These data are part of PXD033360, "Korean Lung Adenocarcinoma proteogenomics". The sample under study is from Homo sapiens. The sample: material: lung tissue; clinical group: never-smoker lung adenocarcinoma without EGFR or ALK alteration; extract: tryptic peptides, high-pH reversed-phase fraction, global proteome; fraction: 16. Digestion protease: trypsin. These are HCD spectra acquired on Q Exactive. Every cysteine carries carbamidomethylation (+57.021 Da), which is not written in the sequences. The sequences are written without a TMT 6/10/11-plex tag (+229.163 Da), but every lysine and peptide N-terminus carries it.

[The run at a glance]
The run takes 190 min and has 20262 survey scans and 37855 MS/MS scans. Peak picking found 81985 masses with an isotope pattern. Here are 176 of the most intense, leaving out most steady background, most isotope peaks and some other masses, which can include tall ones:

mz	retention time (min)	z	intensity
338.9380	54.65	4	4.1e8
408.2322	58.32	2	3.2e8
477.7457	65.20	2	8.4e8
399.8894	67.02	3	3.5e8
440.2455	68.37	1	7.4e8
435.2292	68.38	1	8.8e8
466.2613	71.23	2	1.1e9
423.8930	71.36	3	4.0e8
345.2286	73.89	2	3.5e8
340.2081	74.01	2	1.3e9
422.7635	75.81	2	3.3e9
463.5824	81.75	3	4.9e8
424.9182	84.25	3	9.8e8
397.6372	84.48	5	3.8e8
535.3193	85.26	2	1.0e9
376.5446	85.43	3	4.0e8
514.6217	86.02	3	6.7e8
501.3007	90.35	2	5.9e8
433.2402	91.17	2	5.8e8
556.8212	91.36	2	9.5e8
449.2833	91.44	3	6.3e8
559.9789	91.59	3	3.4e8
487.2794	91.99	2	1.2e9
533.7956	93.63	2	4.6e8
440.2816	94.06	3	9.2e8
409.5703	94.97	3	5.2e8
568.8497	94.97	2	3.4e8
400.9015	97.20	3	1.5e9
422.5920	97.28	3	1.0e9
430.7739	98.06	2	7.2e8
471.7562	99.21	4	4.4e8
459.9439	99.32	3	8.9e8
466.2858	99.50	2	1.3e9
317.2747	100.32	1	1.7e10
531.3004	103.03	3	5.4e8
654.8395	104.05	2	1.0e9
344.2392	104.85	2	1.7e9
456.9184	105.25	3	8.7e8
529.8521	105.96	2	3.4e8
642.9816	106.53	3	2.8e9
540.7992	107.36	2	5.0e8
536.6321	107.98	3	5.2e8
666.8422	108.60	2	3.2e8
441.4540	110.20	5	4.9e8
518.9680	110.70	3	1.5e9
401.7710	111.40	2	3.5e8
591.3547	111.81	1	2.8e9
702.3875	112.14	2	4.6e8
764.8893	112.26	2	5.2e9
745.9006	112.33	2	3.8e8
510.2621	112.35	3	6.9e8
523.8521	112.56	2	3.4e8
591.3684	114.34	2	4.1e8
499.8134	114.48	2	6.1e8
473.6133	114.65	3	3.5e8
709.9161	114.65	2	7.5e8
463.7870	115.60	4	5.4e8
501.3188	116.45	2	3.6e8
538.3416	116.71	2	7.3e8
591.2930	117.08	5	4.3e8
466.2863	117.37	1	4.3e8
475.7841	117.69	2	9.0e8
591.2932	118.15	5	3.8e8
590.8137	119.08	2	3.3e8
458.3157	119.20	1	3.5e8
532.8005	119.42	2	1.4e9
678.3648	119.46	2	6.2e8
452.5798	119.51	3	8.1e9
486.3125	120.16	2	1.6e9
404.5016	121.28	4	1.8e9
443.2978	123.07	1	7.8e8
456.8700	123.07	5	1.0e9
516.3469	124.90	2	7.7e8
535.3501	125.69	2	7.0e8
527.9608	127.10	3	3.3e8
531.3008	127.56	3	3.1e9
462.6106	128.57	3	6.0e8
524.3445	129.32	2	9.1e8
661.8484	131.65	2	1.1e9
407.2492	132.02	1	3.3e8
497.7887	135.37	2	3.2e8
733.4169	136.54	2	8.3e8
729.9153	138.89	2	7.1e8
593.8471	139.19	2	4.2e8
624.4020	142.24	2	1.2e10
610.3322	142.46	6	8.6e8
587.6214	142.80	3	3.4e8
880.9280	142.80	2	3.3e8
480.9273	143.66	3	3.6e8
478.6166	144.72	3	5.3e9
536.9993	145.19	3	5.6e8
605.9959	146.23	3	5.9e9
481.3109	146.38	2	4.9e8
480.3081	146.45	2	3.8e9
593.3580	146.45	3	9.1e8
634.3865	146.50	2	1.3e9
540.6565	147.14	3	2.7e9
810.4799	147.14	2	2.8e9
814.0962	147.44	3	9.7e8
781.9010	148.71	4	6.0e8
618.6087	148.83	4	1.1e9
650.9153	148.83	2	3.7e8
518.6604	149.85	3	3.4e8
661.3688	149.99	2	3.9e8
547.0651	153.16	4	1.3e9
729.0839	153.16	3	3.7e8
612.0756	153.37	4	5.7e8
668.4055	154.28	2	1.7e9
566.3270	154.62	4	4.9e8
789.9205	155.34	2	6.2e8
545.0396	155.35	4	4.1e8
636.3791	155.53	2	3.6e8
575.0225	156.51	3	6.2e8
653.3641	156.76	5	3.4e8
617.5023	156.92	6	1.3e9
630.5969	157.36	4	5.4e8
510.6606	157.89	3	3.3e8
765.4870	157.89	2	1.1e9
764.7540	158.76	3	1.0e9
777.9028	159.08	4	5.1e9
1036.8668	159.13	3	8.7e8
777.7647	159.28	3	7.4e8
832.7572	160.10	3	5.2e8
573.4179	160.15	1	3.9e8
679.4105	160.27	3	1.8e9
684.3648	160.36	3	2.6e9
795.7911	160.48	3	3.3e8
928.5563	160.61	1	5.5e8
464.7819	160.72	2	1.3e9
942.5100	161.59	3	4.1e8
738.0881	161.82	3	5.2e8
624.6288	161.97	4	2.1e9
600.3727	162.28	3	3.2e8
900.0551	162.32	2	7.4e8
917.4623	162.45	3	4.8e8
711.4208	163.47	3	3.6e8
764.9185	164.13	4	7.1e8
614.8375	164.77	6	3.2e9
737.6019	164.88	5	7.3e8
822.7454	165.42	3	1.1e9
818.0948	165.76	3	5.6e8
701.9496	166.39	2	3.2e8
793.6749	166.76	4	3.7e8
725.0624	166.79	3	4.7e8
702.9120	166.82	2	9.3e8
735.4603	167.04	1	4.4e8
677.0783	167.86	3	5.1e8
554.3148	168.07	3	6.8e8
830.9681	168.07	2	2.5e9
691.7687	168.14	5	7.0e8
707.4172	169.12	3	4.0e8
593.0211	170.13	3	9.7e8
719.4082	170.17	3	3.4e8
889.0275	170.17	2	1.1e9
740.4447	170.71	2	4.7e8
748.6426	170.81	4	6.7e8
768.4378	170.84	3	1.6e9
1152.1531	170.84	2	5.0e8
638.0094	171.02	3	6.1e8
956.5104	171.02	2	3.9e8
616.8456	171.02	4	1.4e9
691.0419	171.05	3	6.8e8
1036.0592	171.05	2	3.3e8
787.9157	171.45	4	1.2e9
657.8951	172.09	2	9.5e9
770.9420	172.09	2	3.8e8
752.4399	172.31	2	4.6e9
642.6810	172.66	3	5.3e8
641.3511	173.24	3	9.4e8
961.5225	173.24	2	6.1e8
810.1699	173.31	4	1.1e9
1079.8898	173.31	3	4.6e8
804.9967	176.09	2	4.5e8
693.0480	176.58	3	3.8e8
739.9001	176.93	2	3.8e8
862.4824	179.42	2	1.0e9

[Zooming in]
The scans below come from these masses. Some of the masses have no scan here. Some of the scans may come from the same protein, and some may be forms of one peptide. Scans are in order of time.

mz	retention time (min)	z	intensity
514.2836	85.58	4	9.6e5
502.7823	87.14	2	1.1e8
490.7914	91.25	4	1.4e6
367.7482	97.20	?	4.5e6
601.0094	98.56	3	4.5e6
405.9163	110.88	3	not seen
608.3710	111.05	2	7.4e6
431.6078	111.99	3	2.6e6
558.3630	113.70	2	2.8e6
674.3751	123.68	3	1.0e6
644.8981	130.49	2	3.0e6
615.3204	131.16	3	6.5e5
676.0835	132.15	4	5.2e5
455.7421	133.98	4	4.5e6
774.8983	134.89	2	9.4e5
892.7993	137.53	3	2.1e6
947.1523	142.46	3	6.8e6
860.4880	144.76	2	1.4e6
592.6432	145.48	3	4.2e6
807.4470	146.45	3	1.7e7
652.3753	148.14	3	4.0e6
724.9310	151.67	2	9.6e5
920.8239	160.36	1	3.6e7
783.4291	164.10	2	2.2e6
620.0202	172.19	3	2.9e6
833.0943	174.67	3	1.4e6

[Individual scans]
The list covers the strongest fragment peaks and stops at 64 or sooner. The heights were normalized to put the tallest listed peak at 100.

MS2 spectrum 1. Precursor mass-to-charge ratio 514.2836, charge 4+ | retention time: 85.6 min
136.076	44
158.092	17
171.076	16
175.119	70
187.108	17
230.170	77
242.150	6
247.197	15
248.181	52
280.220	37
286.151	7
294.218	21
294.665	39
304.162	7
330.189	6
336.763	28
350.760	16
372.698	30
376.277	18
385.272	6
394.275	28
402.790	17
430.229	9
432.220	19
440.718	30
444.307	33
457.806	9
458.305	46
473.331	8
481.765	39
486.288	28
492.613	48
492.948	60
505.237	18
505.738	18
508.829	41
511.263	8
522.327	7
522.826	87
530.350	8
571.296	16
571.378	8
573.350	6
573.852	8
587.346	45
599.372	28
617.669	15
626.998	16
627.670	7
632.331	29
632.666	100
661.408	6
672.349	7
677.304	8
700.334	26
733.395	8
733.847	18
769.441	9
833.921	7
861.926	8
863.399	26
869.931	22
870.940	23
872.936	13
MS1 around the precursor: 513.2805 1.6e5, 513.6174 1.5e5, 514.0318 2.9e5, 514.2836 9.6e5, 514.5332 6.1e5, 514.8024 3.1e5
Explained peaks: b5^2+ (522.83), cleaved tag (230.17), y1 (175.12), b4^2+ (458.31), b6^2+ (587.35), immonium Y (136.08), y4^2+ (294.67), y6^2+ (440.72), b3^2+ (394.28), y5-NH3 (700.33), y6-NH3 (863.40), b1^2+ (294.22), y3 (432.22), y7^2+ M+1 (505.74), y11^2+ (733.85), y7^2+ (505.24), y1-NH3 (158.09), b11^3+ (627.00), y4-NH3 (571.30), b2^2+ (350.76), y10^2+ (677.30), b8^2+ (733.40), y2-H2O (286.15), y2 (304.16), b3-H2O^2+ (385.27)
Peptide candidates:
* KLSQEEYERQER as its M+1 isotope (prob. 99%)
Source protein: Transport and Golgi organization protein 1 homolog (MIA3, Q5JRA6)

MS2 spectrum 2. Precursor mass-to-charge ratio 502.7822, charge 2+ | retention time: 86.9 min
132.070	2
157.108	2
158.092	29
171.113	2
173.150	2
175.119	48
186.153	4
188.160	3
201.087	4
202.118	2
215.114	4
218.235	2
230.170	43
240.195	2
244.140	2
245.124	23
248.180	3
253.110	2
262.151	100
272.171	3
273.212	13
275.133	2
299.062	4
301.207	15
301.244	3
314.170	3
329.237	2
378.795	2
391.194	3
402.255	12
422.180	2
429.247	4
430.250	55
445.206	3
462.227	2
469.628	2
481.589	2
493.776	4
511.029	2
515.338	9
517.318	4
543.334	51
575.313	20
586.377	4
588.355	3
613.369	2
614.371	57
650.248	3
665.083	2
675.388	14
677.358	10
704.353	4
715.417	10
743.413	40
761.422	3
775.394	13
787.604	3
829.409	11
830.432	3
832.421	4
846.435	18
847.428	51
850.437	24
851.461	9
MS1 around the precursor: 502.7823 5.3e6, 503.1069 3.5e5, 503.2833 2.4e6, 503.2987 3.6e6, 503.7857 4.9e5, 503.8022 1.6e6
Explained peaks: y2 (262.15), b4 (614.37), b2 (430.25), b3 (543.33), y1 (175.12), cleaved tag (230.17), b5 (743.41), y1-NH3 (158.09), y2-NH3 (245.12), y5 (575.31), b1 (301.21), a1 (273.21), a2 (402.26), a5 (715.42), a3 (515.34), precursor-H2O^2+ (493.78), a4 (586.38), y6 (704.35), internal-AE (201.09), y4-NH3 (445.21), internal-ELA (314.17), y3 (391.19), y2-H2O (244.14), y4 (462.23), y1-H2O (157.11)
Peptide candidates:
* AELAESR (prob. 99%)
Source protein: Isoform 2 of Tropomyosin alpha-3 chain (TPM3, P06753-2) (or a close relative)

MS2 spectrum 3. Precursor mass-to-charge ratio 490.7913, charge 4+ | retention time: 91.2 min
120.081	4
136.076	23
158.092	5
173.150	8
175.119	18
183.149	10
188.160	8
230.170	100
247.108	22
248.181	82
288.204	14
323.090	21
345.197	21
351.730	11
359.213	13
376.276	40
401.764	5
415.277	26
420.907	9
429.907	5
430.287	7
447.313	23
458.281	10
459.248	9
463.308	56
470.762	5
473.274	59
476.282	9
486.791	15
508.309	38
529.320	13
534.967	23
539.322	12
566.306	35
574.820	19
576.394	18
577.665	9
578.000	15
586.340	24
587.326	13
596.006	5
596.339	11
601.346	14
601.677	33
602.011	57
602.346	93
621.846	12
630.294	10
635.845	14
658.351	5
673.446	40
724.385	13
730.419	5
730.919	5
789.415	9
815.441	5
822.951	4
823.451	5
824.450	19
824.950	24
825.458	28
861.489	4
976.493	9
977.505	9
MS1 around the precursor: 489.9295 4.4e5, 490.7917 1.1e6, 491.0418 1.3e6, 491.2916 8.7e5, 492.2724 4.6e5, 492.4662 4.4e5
Explained peaks: cleaved tag (230.17), b4^2+ (473.27), y2 (463.31), y4 (673.45), y1 (376.28), y7^2+ (508.31), b6^2+ (566.31), y5^2+ (415.28), b1 (345.20), y3 (576.39), b7-NH3^2+ (635.85), y10^3+ (539.32), b2^2+ (351.73), b7^3+ (429.91)
Peptide candidates:
* DKQDADRPLSK (prob. 99%)
Source protein: Centrosomal protein of 170 kDa (CEP170, Q5SW79)

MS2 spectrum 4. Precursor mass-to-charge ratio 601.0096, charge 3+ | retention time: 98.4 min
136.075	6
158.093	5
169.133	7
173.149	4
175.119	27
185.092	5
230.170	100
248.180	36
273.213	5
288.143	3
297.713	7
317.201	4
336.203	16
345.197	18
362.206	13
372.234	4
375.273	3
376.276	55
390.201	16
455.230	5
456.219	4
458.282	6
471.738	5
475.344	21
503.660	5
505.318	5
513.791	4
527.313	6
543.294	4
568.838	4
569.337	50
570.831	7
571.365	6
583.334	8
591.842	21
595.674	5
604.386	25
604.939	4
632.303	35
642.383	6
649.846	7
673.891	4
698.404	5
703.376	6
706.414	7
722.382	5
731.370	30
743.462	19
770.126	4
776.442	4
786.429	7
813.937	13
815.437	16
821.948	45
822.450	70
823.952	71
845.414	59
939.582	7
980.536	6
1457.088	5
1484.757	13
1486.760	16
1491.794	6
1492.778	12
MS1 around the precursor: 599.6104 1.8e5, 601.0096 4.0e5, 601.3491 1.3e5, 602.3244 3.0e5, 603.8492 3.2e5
Explained peaks: cleaved tag (230.17), b6 (845.41), y1 (376.28), b4 (632.30), b5 (731.37), y3 (604.39), y2 (475.34), y4-NH3 (743.46), b1 (390.20), a1 (362.21), y11^2+ (706.41), y6-NH3 (939.58), a5 (703.38), y10^2+ (642.38), y7-NH3^2+ (527.31), y4-NH3^2+ (372.23)
Peptide candidates:
* CQGGVNPVREVK (prob. 99%)
Source protein: Sortilin (SORT1, Q99523)

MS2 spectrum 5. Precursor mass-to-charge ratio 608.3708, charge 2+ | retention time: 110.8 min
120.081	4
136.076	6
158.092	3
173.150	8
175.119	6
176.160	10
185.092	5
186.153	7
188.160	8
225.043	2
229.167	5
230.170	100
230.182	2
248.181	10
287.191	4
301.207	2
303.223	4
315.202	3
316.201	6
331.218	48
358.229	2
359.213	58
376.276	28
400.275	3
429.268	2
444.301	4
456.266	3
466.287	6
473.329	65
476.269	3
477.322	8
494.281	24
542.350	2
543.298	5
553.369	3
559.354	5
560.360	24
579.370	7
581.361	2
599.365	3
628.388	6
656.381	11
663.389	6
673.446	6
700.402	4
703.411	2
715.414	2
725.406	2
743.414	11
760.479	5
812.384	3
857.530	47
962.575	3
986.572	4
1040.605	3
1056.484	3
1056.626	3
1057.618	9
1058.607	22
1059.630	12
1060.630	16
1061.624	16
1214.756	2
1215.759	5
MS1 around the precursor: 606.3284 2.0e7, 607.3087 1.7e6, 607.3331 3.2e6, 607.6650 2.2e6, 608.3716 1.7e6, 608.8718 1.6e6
Explained peaks: cleaved tag (230.17), y2 (473.33), b1 (359.21), a1 (331.22), y6 (857.53), y1 (376.28), y3 (560.36), b4 (656.38), b5 (743.41), a4 (628.39), y4 (673.45), y5 (760.48), b3 (543.30), internal-PS (185.09), b2 (456.27), precursor-H2O^2+ (599.37), b5-H2O (725.41), a5 (715.41), y6^2+ (429.27), y3-H2O (542.35)
Peptide candidates:
* EPSLSPK (prob. 99%)
Source protein: Complement decay-accelerating factor (CD55, P08174)

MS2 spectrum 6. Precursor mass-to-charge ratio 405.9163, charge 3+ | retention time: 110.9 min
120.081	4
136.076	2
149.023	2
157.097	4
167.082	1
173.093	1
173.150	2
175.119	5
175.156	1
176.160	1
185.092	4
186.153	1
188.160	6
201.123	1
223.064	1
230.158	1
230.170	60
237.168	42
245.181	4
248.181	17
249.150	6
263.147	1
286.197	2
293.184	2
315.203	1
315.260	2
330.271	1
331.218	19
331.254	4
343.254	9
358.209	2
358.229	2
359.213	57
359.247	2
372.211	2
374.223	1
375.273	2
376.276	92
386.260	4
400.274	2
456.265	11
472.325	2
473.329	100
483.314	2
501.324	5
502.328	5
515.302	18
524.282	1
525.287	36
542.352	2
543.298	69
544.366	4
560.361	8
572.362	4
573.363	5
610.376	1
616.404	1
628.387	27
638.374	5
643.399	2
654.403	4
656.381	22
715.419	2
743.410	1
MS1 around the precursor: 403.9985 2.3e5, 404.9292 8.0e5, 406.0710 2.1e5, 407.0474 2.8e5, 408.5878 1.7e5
Same neutral mass as scan 5, at another charge and at about the same time. Shared peaks include that scan's b1, b2, b3, b4, b5, y1, y2 and y3.
Explained peaks: y2 (473.33), y1 (376.28), b3 (543.30), cleaved tag (230.17), b1 (359.21), y2^2+ (237.17), b3-H2O (525.29), a4 (628.39), b4 (656.38), a1 (331.22), a3 (515.30), b2 (456.27), y3 (560.36), b4-H2O (638.37), internal-PS-CO (157.10), internal-PS (185.09), y3-H2O (542.35), a5 (715.42), y1-NH3 (359.25), internal-SL (201.12), internal-PS-H2O (167.08), b5 (743.41)
Peptide candidates:
* EPSLSPK (prob. 99%)
Source protein: Complement decay-accelerating factor (CD55, P08174)

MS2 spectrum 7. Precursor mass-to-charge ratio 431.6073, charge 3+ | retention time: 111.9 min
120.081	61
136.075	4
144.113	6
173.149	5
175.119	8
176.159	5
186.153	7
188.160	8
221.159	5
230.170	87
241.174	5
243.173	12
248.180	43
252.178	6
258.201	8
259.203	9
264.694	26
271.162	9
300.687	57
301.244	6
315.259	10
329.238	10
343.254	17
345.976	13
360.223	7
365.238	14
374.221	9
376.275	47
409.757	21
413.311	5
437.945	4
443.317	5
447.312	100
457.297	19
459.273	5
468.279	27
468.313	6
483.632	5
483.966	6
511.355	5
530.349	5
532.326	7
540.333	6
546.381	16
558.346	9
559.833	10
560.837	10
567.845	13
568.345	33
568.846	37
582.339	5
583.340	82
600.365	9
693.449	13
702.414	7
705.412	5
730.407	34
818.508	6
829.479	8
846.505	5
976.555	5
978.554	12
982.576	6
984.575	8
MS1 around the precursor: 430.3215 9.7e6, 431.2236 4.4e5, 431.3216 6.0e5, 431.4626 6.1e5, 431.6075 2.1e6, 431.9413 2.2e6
Explained peaks: y2 (447.31), cleaved tag (230.17), b3-NH3 (583.34), immonium F (120.08), b3^2+ (300.69), y1 (376.28), b4-NH3 (730.41), y3 (546.38), y4 (693.45), b2^2+ (243.17), b1 (329.24), b4^2+ (374.22), b3 (600.37), b5-NH3 (829.48), a1 (301.24), b2-NH3 (468.31), a5 (818.51), b5 (846.51), b6^2+ (459.27)
Peptide candidates:
* VRDFVAK (prob. 99%)
Source protein: Sortilin (SORT1, Q99523)

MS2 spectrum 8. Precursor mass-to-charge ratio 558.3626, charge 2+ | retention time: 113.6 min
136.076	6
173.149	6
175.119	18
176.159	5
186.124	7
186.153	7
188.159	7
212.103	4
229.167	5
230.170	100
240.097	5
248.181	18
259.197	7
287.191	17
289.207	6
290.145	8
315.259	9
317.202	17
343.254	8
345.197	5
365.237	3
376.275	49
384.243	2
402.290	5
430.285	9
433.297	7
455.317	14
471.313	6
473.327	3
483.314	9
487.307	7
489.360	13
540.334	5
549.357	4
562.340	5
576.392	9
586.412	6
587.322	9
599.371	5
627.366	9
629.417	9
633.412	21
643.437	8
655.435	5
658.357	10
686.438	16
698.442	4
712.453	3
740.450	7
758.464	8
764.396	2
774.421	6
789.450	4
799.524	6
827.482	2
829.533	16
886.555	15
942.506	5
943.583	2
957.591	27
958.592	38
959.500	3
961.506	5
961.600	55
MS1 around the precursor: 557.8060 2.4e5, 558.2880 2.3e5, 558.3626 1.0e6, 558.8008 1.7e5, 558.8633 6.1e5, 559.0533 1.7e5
Explained peaks: cleaved tag (230.17), y1 (376.28), y4 (633.41), b1 (287.19), y6 (829.53), a3 (455.32), y2 (489.36), y3 (576.39), b5 (627.37), b3 (483.31), a1 (259.20), b6 (740.45), a5 (599.37), b4 (540.33), precursor-H2O^2+ (549.36), a6 (712.45), b2 (384.24)
Peptide candidates:
* GPVGSLK (prob. 99%)
Source protein: Ubiquitin carboxyl-terminal hydrolase 47 (USP47, Q96K76)

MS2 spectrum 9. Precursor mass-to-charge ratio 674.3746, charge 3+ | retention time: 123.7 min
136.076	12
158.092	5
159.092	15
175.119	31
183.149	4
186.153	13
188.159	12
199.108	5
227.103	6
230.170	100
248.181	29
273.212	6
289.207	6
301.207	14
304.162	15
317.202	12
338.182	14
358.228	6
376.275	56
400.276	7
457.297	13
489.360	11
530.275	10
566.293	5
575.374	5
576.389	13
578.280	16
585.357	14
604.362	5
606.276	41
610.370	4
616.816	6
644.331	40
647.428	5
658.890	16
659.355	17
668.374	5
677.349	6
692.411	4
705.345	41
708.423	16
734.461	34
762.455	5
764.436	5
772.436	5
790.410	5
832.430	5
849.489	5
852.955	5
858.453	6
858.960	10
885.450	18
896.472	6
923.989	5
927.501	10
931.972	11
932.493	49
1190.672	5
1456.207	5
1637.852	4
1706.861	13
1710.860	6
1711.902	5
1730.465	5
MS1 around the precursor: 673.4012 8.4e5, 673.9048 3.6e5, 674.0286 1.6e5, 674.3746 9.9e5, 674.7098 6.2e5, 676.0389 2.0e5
Explained peaks: cleaved tag (230.17), y1 (376.28), b3 (606.28), b4 (705.35), b9^2+ (644.33), y5 (734.46), a3 (578.28), y11^2+ (708.42), y10^2+ (658.89), y3 (576.39), b1 (317.20), y2 (489.36), b7^2+ (530.28), a4 (677.35), a1 (289.21), y4 (647.43), precursor-H2O^3+ (668.37), internal-PT (199.11), y12-NH3^2+ (764.44), y13^2+ (852.96), y6 (849.49), y9^2+ (610.37)
Peptide candidates:
* SCEVPTRLN[Deamidated]SASLK (prob. 99%)
Source protein: Complement decay-accelerating factor (CD55, P08174)

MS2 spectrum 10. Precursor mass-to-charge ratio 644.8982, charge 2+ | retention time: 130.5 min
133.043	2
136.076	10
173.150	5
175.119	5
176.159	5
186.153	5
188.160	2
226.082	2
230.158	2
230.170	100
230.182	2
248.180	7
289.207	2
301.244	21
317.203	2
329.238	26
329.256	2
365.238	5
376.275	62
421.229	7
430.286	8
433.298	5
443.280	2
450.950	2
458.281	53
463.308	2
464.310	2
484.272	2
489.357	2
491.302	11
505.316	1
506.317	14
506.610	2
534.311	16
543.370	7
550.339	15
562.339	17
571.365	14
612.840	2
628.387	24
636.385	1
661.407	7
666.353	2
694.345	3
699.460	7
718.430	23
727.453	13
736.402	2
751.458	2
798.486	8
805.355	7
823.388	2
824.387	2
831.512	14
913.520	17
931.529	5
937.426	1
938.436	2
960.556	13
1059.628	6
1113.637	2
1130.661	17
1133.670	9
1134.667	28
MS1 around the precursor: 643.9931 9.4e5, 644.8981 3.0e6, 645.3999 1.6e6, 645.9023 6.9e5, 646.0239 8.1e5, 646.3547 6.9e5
Explained peaks: cleaved tag (230.17), y1 (376.28), b2 (458.28), b1 (329.24), b4 (628.39), y5 (718.43), a1 (301.24), y3 (562.34), b7 (913.52), b3 (571.37), y6 (831.51), y7 (960.56), b5 (727.45), y2 (491.30), a2 (430.29), b6 (798.49), y4 (661.41), a5 (699.46), a3 (543.37), precursor-NH3^2+ (636.39)
Peptide candidates:
* VEIGVADK (prob. 99%)
Source protein: N-myc-interactor (NMI, Q13287)

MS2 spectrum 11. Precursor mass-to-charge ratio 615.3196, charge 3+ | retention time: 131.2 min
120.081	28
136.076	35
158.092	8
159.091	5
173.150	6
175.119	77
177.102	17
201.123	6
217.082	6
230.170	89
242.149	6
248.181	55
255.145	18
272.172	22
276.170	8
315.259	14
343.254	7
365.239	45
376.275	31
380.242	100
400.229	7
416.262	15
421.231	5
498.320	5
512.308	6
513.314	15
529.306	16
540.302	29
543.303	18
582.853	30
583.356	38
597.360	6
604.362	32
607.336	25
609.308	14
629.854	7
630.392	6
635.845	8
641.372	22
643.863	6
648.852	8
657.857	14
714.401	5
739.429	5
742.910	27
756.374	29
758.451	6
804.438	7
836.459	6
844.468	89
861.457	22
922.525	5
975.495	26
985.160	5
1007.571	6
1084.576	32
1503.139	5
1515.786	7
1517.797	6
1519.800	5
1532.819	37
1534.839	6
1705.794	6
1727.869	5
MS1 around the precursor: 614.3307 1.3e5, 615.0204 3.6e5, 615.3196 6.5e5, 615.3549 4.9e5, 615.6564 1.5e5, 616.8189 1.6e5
Explained peaks: cleaved tag (230.17), y1 (175.12), immonium Y (136.08), b2 (540.30), b4 (756.37), immonium F (120.08), y8 (975.50), y5 (641.37), y2 (272.17), y7 (861.46), y2-NH3 (255.15), y4 (513.31), y1-NH3 (158.09), y3 (400.23), y6 (804.44), a2 (512.31)
Peptide candidates:
* FYTDLNGYQIQPR (prob. 90%)
Source protein: Alpha-mannosidase 2 (MAN2A1, Q16706)
Likely also present: GKDYYQTLGLAR, charge 3, m/z 615.02; its peaks: y4 (416.26), y6 (630.39), y7 (758.45), y9 (1084.58)

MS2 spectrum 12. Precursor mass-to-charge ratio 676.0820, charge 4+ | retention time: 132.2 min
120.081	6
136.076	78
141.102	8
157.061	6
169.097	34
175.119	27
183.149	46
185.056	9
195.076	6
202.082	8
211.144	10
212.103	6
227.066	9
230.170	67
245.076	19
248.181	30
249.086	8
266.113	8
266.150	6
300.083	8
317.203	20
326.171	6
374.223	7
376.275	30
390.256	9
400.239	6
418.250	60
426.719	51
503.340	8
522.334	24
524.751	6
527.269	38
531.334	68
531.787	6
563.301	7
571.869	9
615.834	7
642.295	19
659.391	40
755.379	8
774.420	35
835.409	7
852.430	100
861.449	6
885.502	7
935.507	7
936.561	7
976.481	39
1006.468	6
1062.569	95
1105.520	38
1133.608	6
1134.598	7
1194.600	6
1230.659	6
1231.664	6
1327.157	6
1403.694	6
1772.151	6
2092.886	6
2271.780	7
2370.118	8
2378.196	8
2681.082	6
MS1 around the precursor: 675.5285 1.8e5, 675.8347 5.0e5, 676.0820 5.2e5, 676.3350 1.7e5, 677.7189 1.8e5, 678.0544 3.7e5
Explained peaks: y7 (852.43), y9 (1062.57), immonium Y (136.08), b3 (531.33), cleaved tag (230.17), b2 (418.25), y7^2+ (426.72), internal-PL-CO (183.15), b4 (659.39), b7 (976.48), b8 (1105.52), y4 (527.27), b5 (774.42), internal-PA (169.10), y1 (175.12), b1 (317.20), y5 (642.30), internal-DE (245.08), internal-PL (211.14), internal-DE-H2O (227.07), a2 (390.26), a3 (503.34), internal-PA-CO (141.10), y6 (755.38), internal-SN (202.08), y7-NH3 (835.41), y11^2+ (615.83), y9^2+ (531.79), y10 (1133.61), internal-PAP (266.15), b2-H2O (400.24), internal-PLD (326.17), y11 M+1 (1231.66), y11 (1230.66), internal-NP (212.10), b6 (861.45)
Peptide candidates:
* STLQDSDEYSNPAPLPLDQHSR as its M+2 isotope (prob. 65%)
* STLQDSDEYSN[Deamidated]PAPLPLDQHSR as its M+1 isotope (prob. 30%)
A deamidated peptide is hard to tell from a heavier isotope of the unmodified one.
Source protein: Leupaxin (LPXN, O60711)

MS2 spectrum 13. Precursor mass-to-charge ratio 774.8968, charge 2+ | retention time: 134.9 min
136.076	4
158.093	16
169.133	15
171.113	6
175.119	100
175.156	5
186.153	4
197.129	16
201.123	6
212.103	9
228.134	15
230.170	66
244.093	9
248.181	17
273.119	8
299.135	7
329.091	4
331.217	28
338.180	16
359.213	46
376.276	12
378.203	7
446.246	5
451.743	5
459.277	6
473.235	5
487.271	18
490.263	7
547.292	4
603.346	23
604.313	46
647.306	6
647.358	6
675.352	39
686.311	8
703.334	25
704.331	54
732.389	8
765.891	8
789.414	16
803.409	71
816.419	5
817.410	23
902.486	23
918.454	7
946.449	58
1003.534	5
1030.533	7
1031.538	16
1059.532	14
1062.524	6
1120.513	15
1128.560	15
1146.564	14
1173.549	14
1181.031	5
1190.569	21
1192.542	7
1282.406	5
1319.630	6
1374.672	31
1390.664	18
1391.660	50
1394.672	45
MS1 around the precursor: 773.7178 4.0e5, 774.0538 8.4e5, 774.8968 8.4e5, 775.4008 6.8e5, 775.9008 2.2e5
Explained peaks: y1 (175.12), cleaved tag (230.17), b6 (946.45), b1 (359.21), b10 (1374.67), a1 (331.22), y5 (603.35), b5 (817.41), y8 (902.49), b2 (487.27), a5 (789.41), y1-NH3 (158.09), a7 (1031.54), b8-H2O (1128.56), y10-NH3 (1173.55), b8 (1146.56), b7 (1059.53), b4-H2O (686.31), y6 (732.39), precursor-H2O^2+ (765.89), y2-NH3 (273.12), a6 (918.45), y4 (490.26), b3 (647.31), a2 (459.28), y9 (1062.52), internal-LS (201.12), internal-GL (171.11), y4-NH3 (473.24)
Peptide candidates:
* EQCGLELSIDR (prob. 99%)
Source protein: Ubiquitin carboxyl-terminal hydrolase 47 (USP47, Q96K76)

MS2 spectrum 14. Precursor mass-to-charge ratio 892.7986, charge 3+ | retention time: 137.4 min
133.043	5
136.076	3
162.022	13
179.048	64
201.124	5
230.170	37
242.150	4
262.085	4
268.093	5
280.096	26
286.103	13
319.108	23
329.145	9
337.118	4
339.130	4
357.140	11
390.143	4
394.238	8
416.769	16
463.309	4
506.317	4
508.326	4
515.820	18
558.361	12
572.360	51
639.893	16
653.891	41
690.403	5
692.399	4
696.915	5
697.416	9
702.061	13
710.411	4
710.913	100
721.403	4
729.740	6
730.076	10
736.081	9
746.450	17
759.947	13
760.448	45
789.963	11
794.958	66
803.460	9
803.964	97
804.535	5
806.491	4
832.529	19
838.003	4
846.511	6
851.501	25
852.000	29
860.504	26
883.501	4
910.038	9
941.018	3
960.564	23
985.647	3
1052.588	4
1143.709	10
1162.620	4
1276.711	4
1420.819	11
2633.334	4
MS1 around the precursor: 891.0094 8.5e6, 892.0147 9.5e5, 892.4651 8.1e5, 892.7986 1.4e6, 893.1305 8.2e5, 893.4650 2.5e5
Explained peaks: b9^2+ (710.91), b11^2+ (803.96), b11-H2O^2+ (794.96), y1 (179.05), b7^2+ (572.36), b10^2+ (760.45), b8^2+ (653.89), cleaved tag (230.17), b12-NH3^2+ (852.00), y2 (280.10), b12^2+ (860.50), b12-H2O^2+ (851.50), y3-H2O (319.11), b4 (832.53), b6^2+ (515.82), b4^2+ (416.77), b9 (1420.82), b7 (1143.71), b13^2+ (910.04), immonium C(cam) (133.04), a4 (804.54), internal-SL (201.12), y3 (337.12), y4-H2O (390.14), y2-H2O (262.09), immonium Y (136.08)
Peptide candidates:
* STGKPTLYNVSLVM[Oxidation]SDTAGTC (prob. 90%)
Source protein: Immunoglobulin mu heavy chain (P0DOX6)

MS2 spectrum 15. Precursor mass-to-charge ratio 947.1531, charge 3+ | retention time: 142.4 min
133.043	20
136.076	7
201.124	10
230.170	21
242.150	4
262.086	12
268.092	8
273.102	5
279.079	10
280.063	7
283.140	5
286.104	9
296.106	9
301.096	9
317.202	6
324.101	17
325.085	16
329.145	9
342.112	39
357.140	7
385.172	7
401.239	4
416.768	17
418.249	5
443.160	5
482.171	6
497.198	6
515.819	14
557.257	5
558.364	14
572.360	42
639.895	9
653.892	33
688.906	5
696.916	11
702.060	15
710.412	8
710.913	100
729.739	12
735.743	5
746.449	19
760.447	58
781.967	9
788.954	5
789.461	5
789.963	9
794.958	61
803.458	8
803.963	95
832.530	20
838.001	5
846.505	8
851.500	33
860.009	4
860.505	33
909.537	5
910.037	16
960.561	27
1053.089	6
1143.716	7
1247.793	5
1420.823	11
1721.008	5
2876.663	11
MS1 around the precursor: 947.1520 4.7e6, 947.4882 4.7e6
Relative to scan 14, the neutral mass is about 163.06 Da heavier. The peaks in common include scan 14's b7^2+, b8^2+, b9, b9^2+, b10^2+, b11^2+, b12^2+ and b13^2+. Moved by the same mass: scan 14's y1 to 342.11 (y2 here), y2 to 443.16 (y3 here).
Explained peaks: b9^2+ (710.91), b11^2+ (803.96), b11-H2O^2+ (794.96), b10^2+ (760.45), b7^2+ (572.36), y2 (342.11), b8^2+ (653.89), b12^2+ (860.51), b12-H2O^2+ (851.50), cleaved tag (230.17), b4 (832.53), immonium C(cam) (133.04), y2-H2O (324.10), b4^2+ (416.77), b13^2+ (910.04), b6^2+ (515.82), internal-TC (262.09), b9 (1420.82), internal-SL (201.12), immonium Y (136.08), b7 (1143.72), y4-H2O (482.17), b1 (317.20), y3 (443.16), b2 (418.25)
Peptide candidates:
* STGKPTLYNVSLVM[Oxidation]SDTAGTCY (prob. 90%)
Source protein: Immunoglobulin mu heavy chain (P0DOX6)

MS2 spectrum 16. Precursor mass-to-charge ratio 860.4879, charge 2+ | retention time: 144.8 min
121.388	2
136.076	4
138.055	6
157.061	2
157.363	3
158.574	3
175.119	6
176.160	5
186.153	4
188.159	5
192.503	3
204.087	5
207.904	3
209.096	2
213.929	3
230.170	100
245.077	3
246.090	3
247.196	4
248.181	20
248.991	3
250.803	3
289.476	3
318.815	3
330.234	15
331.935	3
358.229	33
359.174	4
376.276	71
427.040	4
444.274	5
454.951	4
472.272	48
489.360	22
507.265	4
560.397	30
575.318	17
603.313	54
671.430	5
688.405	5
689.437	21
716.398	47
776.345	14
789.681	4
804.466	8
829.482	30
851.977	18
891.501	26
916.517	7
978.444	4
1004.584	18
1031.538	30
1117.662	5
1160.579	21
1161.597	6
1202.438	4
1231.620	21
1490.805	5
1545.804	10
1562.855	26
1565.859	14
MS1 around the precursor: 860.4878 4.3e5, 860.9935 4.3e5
Explained peaks: cleaved tag (230.17), y1 (376.28), b3 (603.31), b2 (472.27), b4 (716.40), b1 (358.23), b5 (829.48), y3 (560.40), b7 (1031.54), y6 (891.50), y2 (489.36), b8 (1160.58), y4 (689.44), b9 (1231.62), y7 (1004.58), precursor-NH3^2+ (851.98), a3 (575.32), a1 (330.23), y5 (804.47), b6 (916.52), y8 (1117.66), y4-H2O (671.43), a4 (688.41), a2 (444.27), internal-NMI (359.17), internal-DE (245.08), internal-NM (246.09)
Peptide candidates:
* QNMILSDEAIK (prob. 99%)
Source protein: Transport and Golgi organization protein 1 homolog (MIA3, Q5JRA6)

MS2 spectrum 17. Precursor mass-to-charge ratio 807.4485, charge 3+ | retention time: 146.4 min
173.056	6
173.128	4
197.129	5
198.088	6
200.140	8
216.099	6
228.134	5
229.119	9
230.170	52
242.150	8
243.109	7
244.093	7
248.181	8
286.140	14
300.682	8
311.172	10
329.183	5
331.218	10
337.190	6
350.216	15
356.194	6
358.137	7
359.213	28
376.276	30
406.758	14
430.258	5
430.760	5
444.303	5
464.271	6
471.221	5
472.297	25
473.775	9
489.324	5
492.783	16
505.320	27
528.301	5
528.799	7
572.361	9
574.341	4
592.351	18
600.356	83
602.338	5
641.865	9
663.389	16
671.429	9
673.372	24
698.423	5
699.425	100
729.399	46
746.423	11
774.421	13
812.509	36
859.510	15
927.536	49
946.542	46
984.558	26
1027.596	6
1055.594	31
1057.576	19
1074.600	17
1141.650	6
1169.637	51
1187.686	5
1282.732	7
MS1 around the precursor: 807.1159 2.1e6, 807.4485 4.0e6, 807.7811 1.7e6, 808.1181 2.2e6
Explained peaks: b4 (699.43), b3 (600.36), cleaved tag (230.17), b9 (1169.64), b6 (927.54), y7-CH4SO (946.54), b5 (812.51), b8 (1055.59), y1 (376.28), b1 (359.21), y2 (505.32), b7 (984.56), b2 (472.30), y3 (592.35), y8-CH4SO (1074.60), y4 (663.39), y6-CH4SO (859.51), internal-LDG (286.14), y5-CH4SO (746.42), a1 (331.22), internal-IQS-H2O (311.17), a3 (572.36), a4 (671.43), internal-LD (229.12), internal-QV-CO (200.14), internal-LQ (242.15), b10 (1282.73), internal-GAN (243.11), internal-DGAN (358.14), internal-DGA (244.09), internal-NIQ (356.19), a8 (1027.60), internal-QS (216.10), internal-DG (173.06), a9 (1141.65), internal-QS-H2O (198.09), a2 (444.30), internal-IQS (329.18), internal-QV (228.13), y9-CH4SO (1187.69), y3-H2O (574.34)
Peptide candidates:
* ELQVLDGANIQSIM[Oxidation]ASEK (prob. 90%)
Source protein: Exocyst complex component 1 (EXOC1, Q9NV70)

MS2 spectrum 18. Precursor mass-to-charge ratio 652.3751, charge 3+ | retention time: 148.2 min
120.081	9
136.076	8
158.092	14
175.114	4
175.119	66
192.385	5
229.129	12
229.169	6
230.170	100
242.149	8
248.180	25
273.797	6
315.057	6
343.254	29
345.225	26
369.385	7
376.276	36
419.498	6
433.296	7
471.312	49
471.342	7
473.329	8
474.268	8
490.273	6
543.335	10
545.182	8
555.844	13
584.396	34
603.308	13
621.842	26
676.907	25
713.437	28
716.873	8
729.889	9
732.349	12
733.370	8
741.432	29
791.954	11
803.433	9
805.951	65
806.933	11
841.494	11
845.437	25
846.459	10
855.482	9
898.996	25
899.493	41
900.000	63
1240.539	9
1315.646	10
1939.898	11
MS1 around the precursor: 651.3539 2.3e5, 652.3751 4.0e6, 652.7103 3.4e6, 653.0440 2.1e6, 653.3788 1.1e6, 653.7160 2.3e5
Explained peaks: cleaved tag (230.17), y1 (175.12), b11^2+ (805.95), b2 (471.31), b3 (584.40), b10^2+ (741.43), b1 (343.25), b4 (713.44), y3 (345.23), y10^2+ (621.84), y7 (845.44), b9^2+ (676.91), y1-NH3 (158.09), y5 (603.31), b7^2+ (555.84), y6 (732.35), y2-NH3 (229.13), b5 (841.49), y13^2+ (806.93), b12^2+ (855.48), y4 (474.27), internal-QL (242.15)
Peptide candidates:
* LQLEQLRLEEEVAR (prob. 99%)
Source protein: Inositol 1,4,5-trisphosphate receptor-interacting protein (ITPRIP, Q8IWB1)

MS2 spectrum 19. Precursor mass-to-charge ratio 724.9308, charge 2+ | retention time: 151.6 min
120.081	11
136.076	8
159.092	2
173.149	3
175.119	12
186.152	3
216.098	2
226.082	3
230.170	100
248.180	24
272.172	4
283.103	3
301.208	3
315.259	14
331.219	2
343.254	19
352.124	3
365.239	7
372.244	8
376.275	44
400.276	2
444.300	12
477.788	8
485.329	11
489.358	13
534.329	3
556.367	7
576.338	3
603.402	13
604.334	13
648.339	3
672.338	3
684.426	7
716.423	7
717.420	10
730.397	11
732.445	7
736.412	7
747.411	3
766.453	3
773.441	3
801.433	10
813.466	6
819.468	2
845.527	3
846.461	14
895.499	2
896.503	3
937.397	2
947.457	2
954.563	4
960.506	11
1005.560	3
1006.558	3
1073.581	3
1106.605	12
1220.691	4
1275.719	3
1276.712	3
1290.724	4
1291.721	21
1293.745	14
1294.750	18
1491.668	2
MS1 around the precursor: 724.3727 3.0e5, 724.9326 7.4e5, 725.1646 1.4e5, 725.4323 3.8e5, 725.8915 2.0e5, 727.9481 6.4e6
Explained peaks: cleaved tag (230.17), y1 (376.28), b1 (343.25), a1 (315.26), b5 (846.46), y3 (603.40), y2 (489.36), b3 (604.33), b2 (444.30), y7 (1106.61), b6 (960.51), b4 (717.42), precursor-NH3^2+ (716.42), y4 (732.45), y6 M+1 (1006.56), a3 (576.34), y6 (1005.56), b7 (1073.58), y5 (845.53)
Peptide candidates:
* LTCLQ[Deamidated]NLK (prob. 99%)
Source protein: Complement decay-accelerating factor (CD55, P08174)

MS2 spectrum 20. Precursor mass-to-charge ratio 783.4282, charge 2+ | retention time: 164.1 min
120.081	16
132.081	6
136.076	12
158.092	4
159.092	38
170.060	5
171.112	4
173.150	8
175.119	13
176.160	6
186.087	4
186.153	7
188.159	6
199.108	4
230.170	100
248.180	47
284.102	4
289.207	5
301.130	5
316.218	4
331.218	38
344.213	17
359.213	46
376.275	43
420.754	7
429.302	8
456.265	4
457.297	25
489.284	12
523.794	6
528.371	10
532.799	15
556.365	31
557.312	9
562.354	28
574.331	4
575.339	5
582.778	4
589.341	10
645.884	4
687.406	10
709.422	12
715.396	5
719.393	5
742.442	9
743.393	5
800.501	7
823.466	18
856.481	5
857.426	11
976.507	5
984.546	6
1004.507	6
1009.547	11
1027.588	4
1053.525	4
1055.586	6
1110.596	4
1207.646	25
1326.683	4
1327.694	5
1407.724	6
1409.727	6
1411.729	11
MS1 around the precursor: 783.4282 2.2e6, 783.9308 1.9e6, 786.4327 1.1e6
Explained peaks: cleaved tag (230.17), b1 (359.21), y1 (376.28), a1 (331.22), immonium W (159.09), y2 (562.35), y7 (1207.65), y4 (823.47), immonium F (120.08), y3 (709.42), y5 (1009.55), b3 (557.31), b6 (1004.51), a4 (715.40), a6 (976.51), b4 (743.39), b2 (456.27), y6 (1110.60)
Peptide candidates:
* EPTWNFWK (prob. 99%)
Source protein: Glutathione peroxidase 7 (GPX7, Q96SL4)

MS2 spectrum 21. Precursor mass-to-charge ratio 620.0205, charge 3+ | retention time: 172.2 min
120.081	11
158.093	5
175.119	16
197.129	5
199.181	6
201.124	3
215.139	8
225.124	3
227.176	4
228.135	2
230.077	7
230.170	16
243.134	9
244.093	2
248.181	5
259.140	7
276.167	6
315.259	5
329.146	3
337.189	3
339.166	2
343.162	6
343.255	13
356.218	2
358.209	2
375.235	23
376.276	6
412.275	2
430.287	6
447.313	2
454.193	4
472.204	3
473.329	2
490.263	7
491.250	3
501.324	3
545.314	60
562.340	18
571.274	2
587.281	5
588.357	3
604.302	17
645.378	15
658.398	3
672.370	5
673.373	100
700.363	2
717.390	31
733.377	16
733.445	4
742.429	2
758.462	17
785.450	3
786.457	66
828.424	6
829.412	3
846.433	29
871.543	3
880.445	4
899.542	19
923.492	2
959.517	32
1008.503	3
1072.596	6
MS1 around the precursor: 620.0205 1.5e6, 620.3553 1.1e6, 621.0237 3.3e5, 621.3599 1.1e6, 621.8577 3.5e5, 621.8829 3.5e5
Explained peaks: b4 (673.37), b5 (786.46), b3 (545.31), y8 (959.52), y6 (717.39), y7 (846.43), y3 (375.24), b6 (899.54), a5 (758.46), y5 (604.30), cleaved tag (230.17), y1 (175.12), a4 (645.38), b1 (343.26), internal-LE (243.13), internal-LE-CO (215.14), y2-NH3 (259.14), y4 (490.26), internal-ND (230.08), y2 (276.17), internal-LL-CO (199.18), b2 (430.29), y9 (1072.60), y7-H2O (828.42), internal-IND (343.16), a1 (315.26), y5-NH3 (587.28), y1-NH3 (158.09), internal-LL (227.18), a6 (871.54), internal-NDV (329.15), internal-EIND (472.20), y7-NH3 (829.41), internal-LE-H2O (225.12), internal-VT (201.12), y6-NH3 (700.36), b2-H2O (412.28), internal-LLE (356.22), internal-IN (228.14), internal-DQ (244.09), y3-NH3 (358.21)
Peptide candidates:
* ISDQLLLEINDVTR (prob. 99%)
Source protein: Stomatin-like protein 1 (STOML1, Q9UBI4)

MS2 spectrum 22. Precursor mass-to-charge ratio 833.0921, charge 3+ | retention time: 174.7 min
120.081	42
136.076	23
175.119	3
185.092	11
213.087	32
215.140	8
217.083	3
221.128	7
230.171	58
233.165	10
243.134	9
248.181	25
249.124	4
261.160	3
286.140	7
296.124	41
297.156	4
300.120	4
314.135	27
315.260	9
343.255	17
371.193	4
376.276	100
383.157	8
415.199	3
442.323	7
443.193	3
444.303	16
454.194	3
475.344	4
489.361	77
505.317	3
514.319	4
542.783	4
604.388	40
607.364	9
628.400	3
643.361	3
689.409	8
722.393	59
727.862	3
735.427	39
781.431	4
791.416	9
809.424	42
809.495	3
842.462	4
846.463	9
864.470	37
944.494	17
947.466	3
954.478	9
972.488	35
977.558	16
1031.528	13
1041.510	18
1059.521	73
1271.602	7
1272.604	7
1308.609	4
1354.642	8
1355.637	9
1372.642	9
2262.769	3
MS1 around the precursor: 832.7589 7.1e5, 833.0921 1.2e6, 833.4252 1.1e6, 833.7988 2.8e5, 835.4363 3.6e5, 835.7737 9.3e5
Explained peaks: y1 (376.28), y2 (489.36), b7 (1059.52), b4 (722.39), cleaved tag (230.17), b5 (809.42), immonium F (120.08), internal-PDT-H2O (296.12), y3 (604.39), y4 (735.43), y5 (864.47), b6 (972.49), internal-PD (213.09), internal-PDT (314.14), immonium Y (136.08), b7-H2O (1041.51), a6 (944.49), b1 (343.26), b2 (444.30), y6 (977.56), a7 (1031.53), internal-SP (185.09), internal-FL-CO (233.17), internal-LE (243.13), b10 (1372.64), b6-H2O (954.48), a1 (315.26), y5-H2O (846.46), b10-H2O M+1 (1355.64), b3 (607.36), b5-H2O (791.42), b10-H2O (1354.64), internal-LE-CO (215.14), b9 M+1 (1272.60), b9 (1271.60), internal-TF-CO (221.13), internal-SPD (300.12), a5 (781.43), internal-TF (249.12), internal-FL (261.16), internal-DT (217.08)
Peptide candidates:
* LTYDSYSPDTFLEMDLK as its M+1 isotope (prob. 99%)
Source protein: Alpha-mannosidase 2 (MAN2A1, Q16706)

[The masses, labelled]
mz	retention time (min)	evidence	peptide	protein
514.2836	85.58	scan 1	KLSQEEYERQER as its M+1 isotope	MIA3
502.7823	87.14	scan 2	AELAESR	TPM3 (or a close relative)
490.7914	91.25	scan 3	DKQDADRPLSK	CEP170
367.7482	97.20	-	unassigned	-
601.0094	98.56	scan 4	CQGGVNPVREVK	SORT1
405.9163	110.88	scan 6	EPSLSPK	CD55
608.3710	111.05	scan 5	EPSLSPK	CD55
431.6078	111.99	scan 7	VRDFVAK	SORT1
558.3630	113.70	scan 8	GPVGSLK	USP47
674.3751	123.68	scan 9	SCEVPTRLN[Deamidated]SASLK	CD55
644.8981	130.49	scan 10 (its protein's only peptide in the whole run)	VEIGVADK	NMI (rests on one peptide)
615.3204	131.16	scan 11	FYTDLNGYQIQPR	MAN2A1
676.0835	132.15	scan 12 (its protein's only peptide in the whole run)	STLQDSDEYSNPAPLPLDQHSR as its M+2 isotope (uncertain)	LPXN (rests on one peptide)
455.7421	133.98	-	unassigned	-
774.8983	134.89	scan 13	EQCGLELSIDR	USP47
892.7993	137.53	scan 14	STGKPTLYNVSLVM[Oxidation]SDTAGTC	Immunoglobulin mu heavy chain (P0DOX6)
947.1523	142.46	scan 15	STGKPTLYNVSLVM[Oxidation]SDTAGTCY	Immunoglobulin mu heavy chain (P0DOX6)
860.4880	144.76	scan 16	QNMILSDEAIK	MIA3
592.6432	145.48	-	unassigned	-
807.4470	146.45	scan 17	ELQVLDGANIQSIM[Oxidation]ASEK	EXOC1
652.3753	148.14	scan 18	LQLEQLRLEEEVAR	ITPRIP
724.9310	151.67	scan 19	LTCLQ[Deamidated]NLK	CD55
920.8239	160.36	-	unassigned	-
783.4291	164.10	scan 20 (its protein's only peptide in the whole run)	EPTWNFWK	GPX7 (rests on one peptide)
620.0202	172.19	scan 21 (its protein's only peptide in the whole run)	ISDQLLLEINDVTR	STOML1 (rests on one peptide)
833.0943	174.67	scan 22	LTYDSYSPDTFLEMDLK as its M+1 isotope	MAN2A1

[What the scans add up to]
- Scans 1 and 16: 2 peptides of Transport and Golgi organization protein 1 homolog (MIA3, Q5JRA6). These scans cover residues 1254-1264 and 1537-1548 of its 1907 residues.
- Scans 4 and 7: 2 peptides of Sortilin (SORT1, Q99523). These scans cover residues 89-95 and 723-734 of its 831 residues.
- Scans 5, 6, 9 and 19: 3 peptides of Complement decay-accelerating factor (CD55, P08174). These scans cover residues 97-110 and 136-150 of its 381 residues.
- Scans 8 and 13: 2 peptides of Ubiquitin carboxyl-terminal hydrolase 47 (USP47, Q96K76). These scans cover residues 861-867 and 1165-1175 of its 1375 residues.
- Scans 11 and 22: 2 peptides of Alpha-mannosidase 2 (MAN2A1, Q16706). These scans cover residues 612-628 and 892-904 of its 1144 residues.
- Scans 14 and 15: 2 peptides of Immunoglobulin mu heavy chain (P0DOX6). These scans cover residues 555-576 of its 576 residues.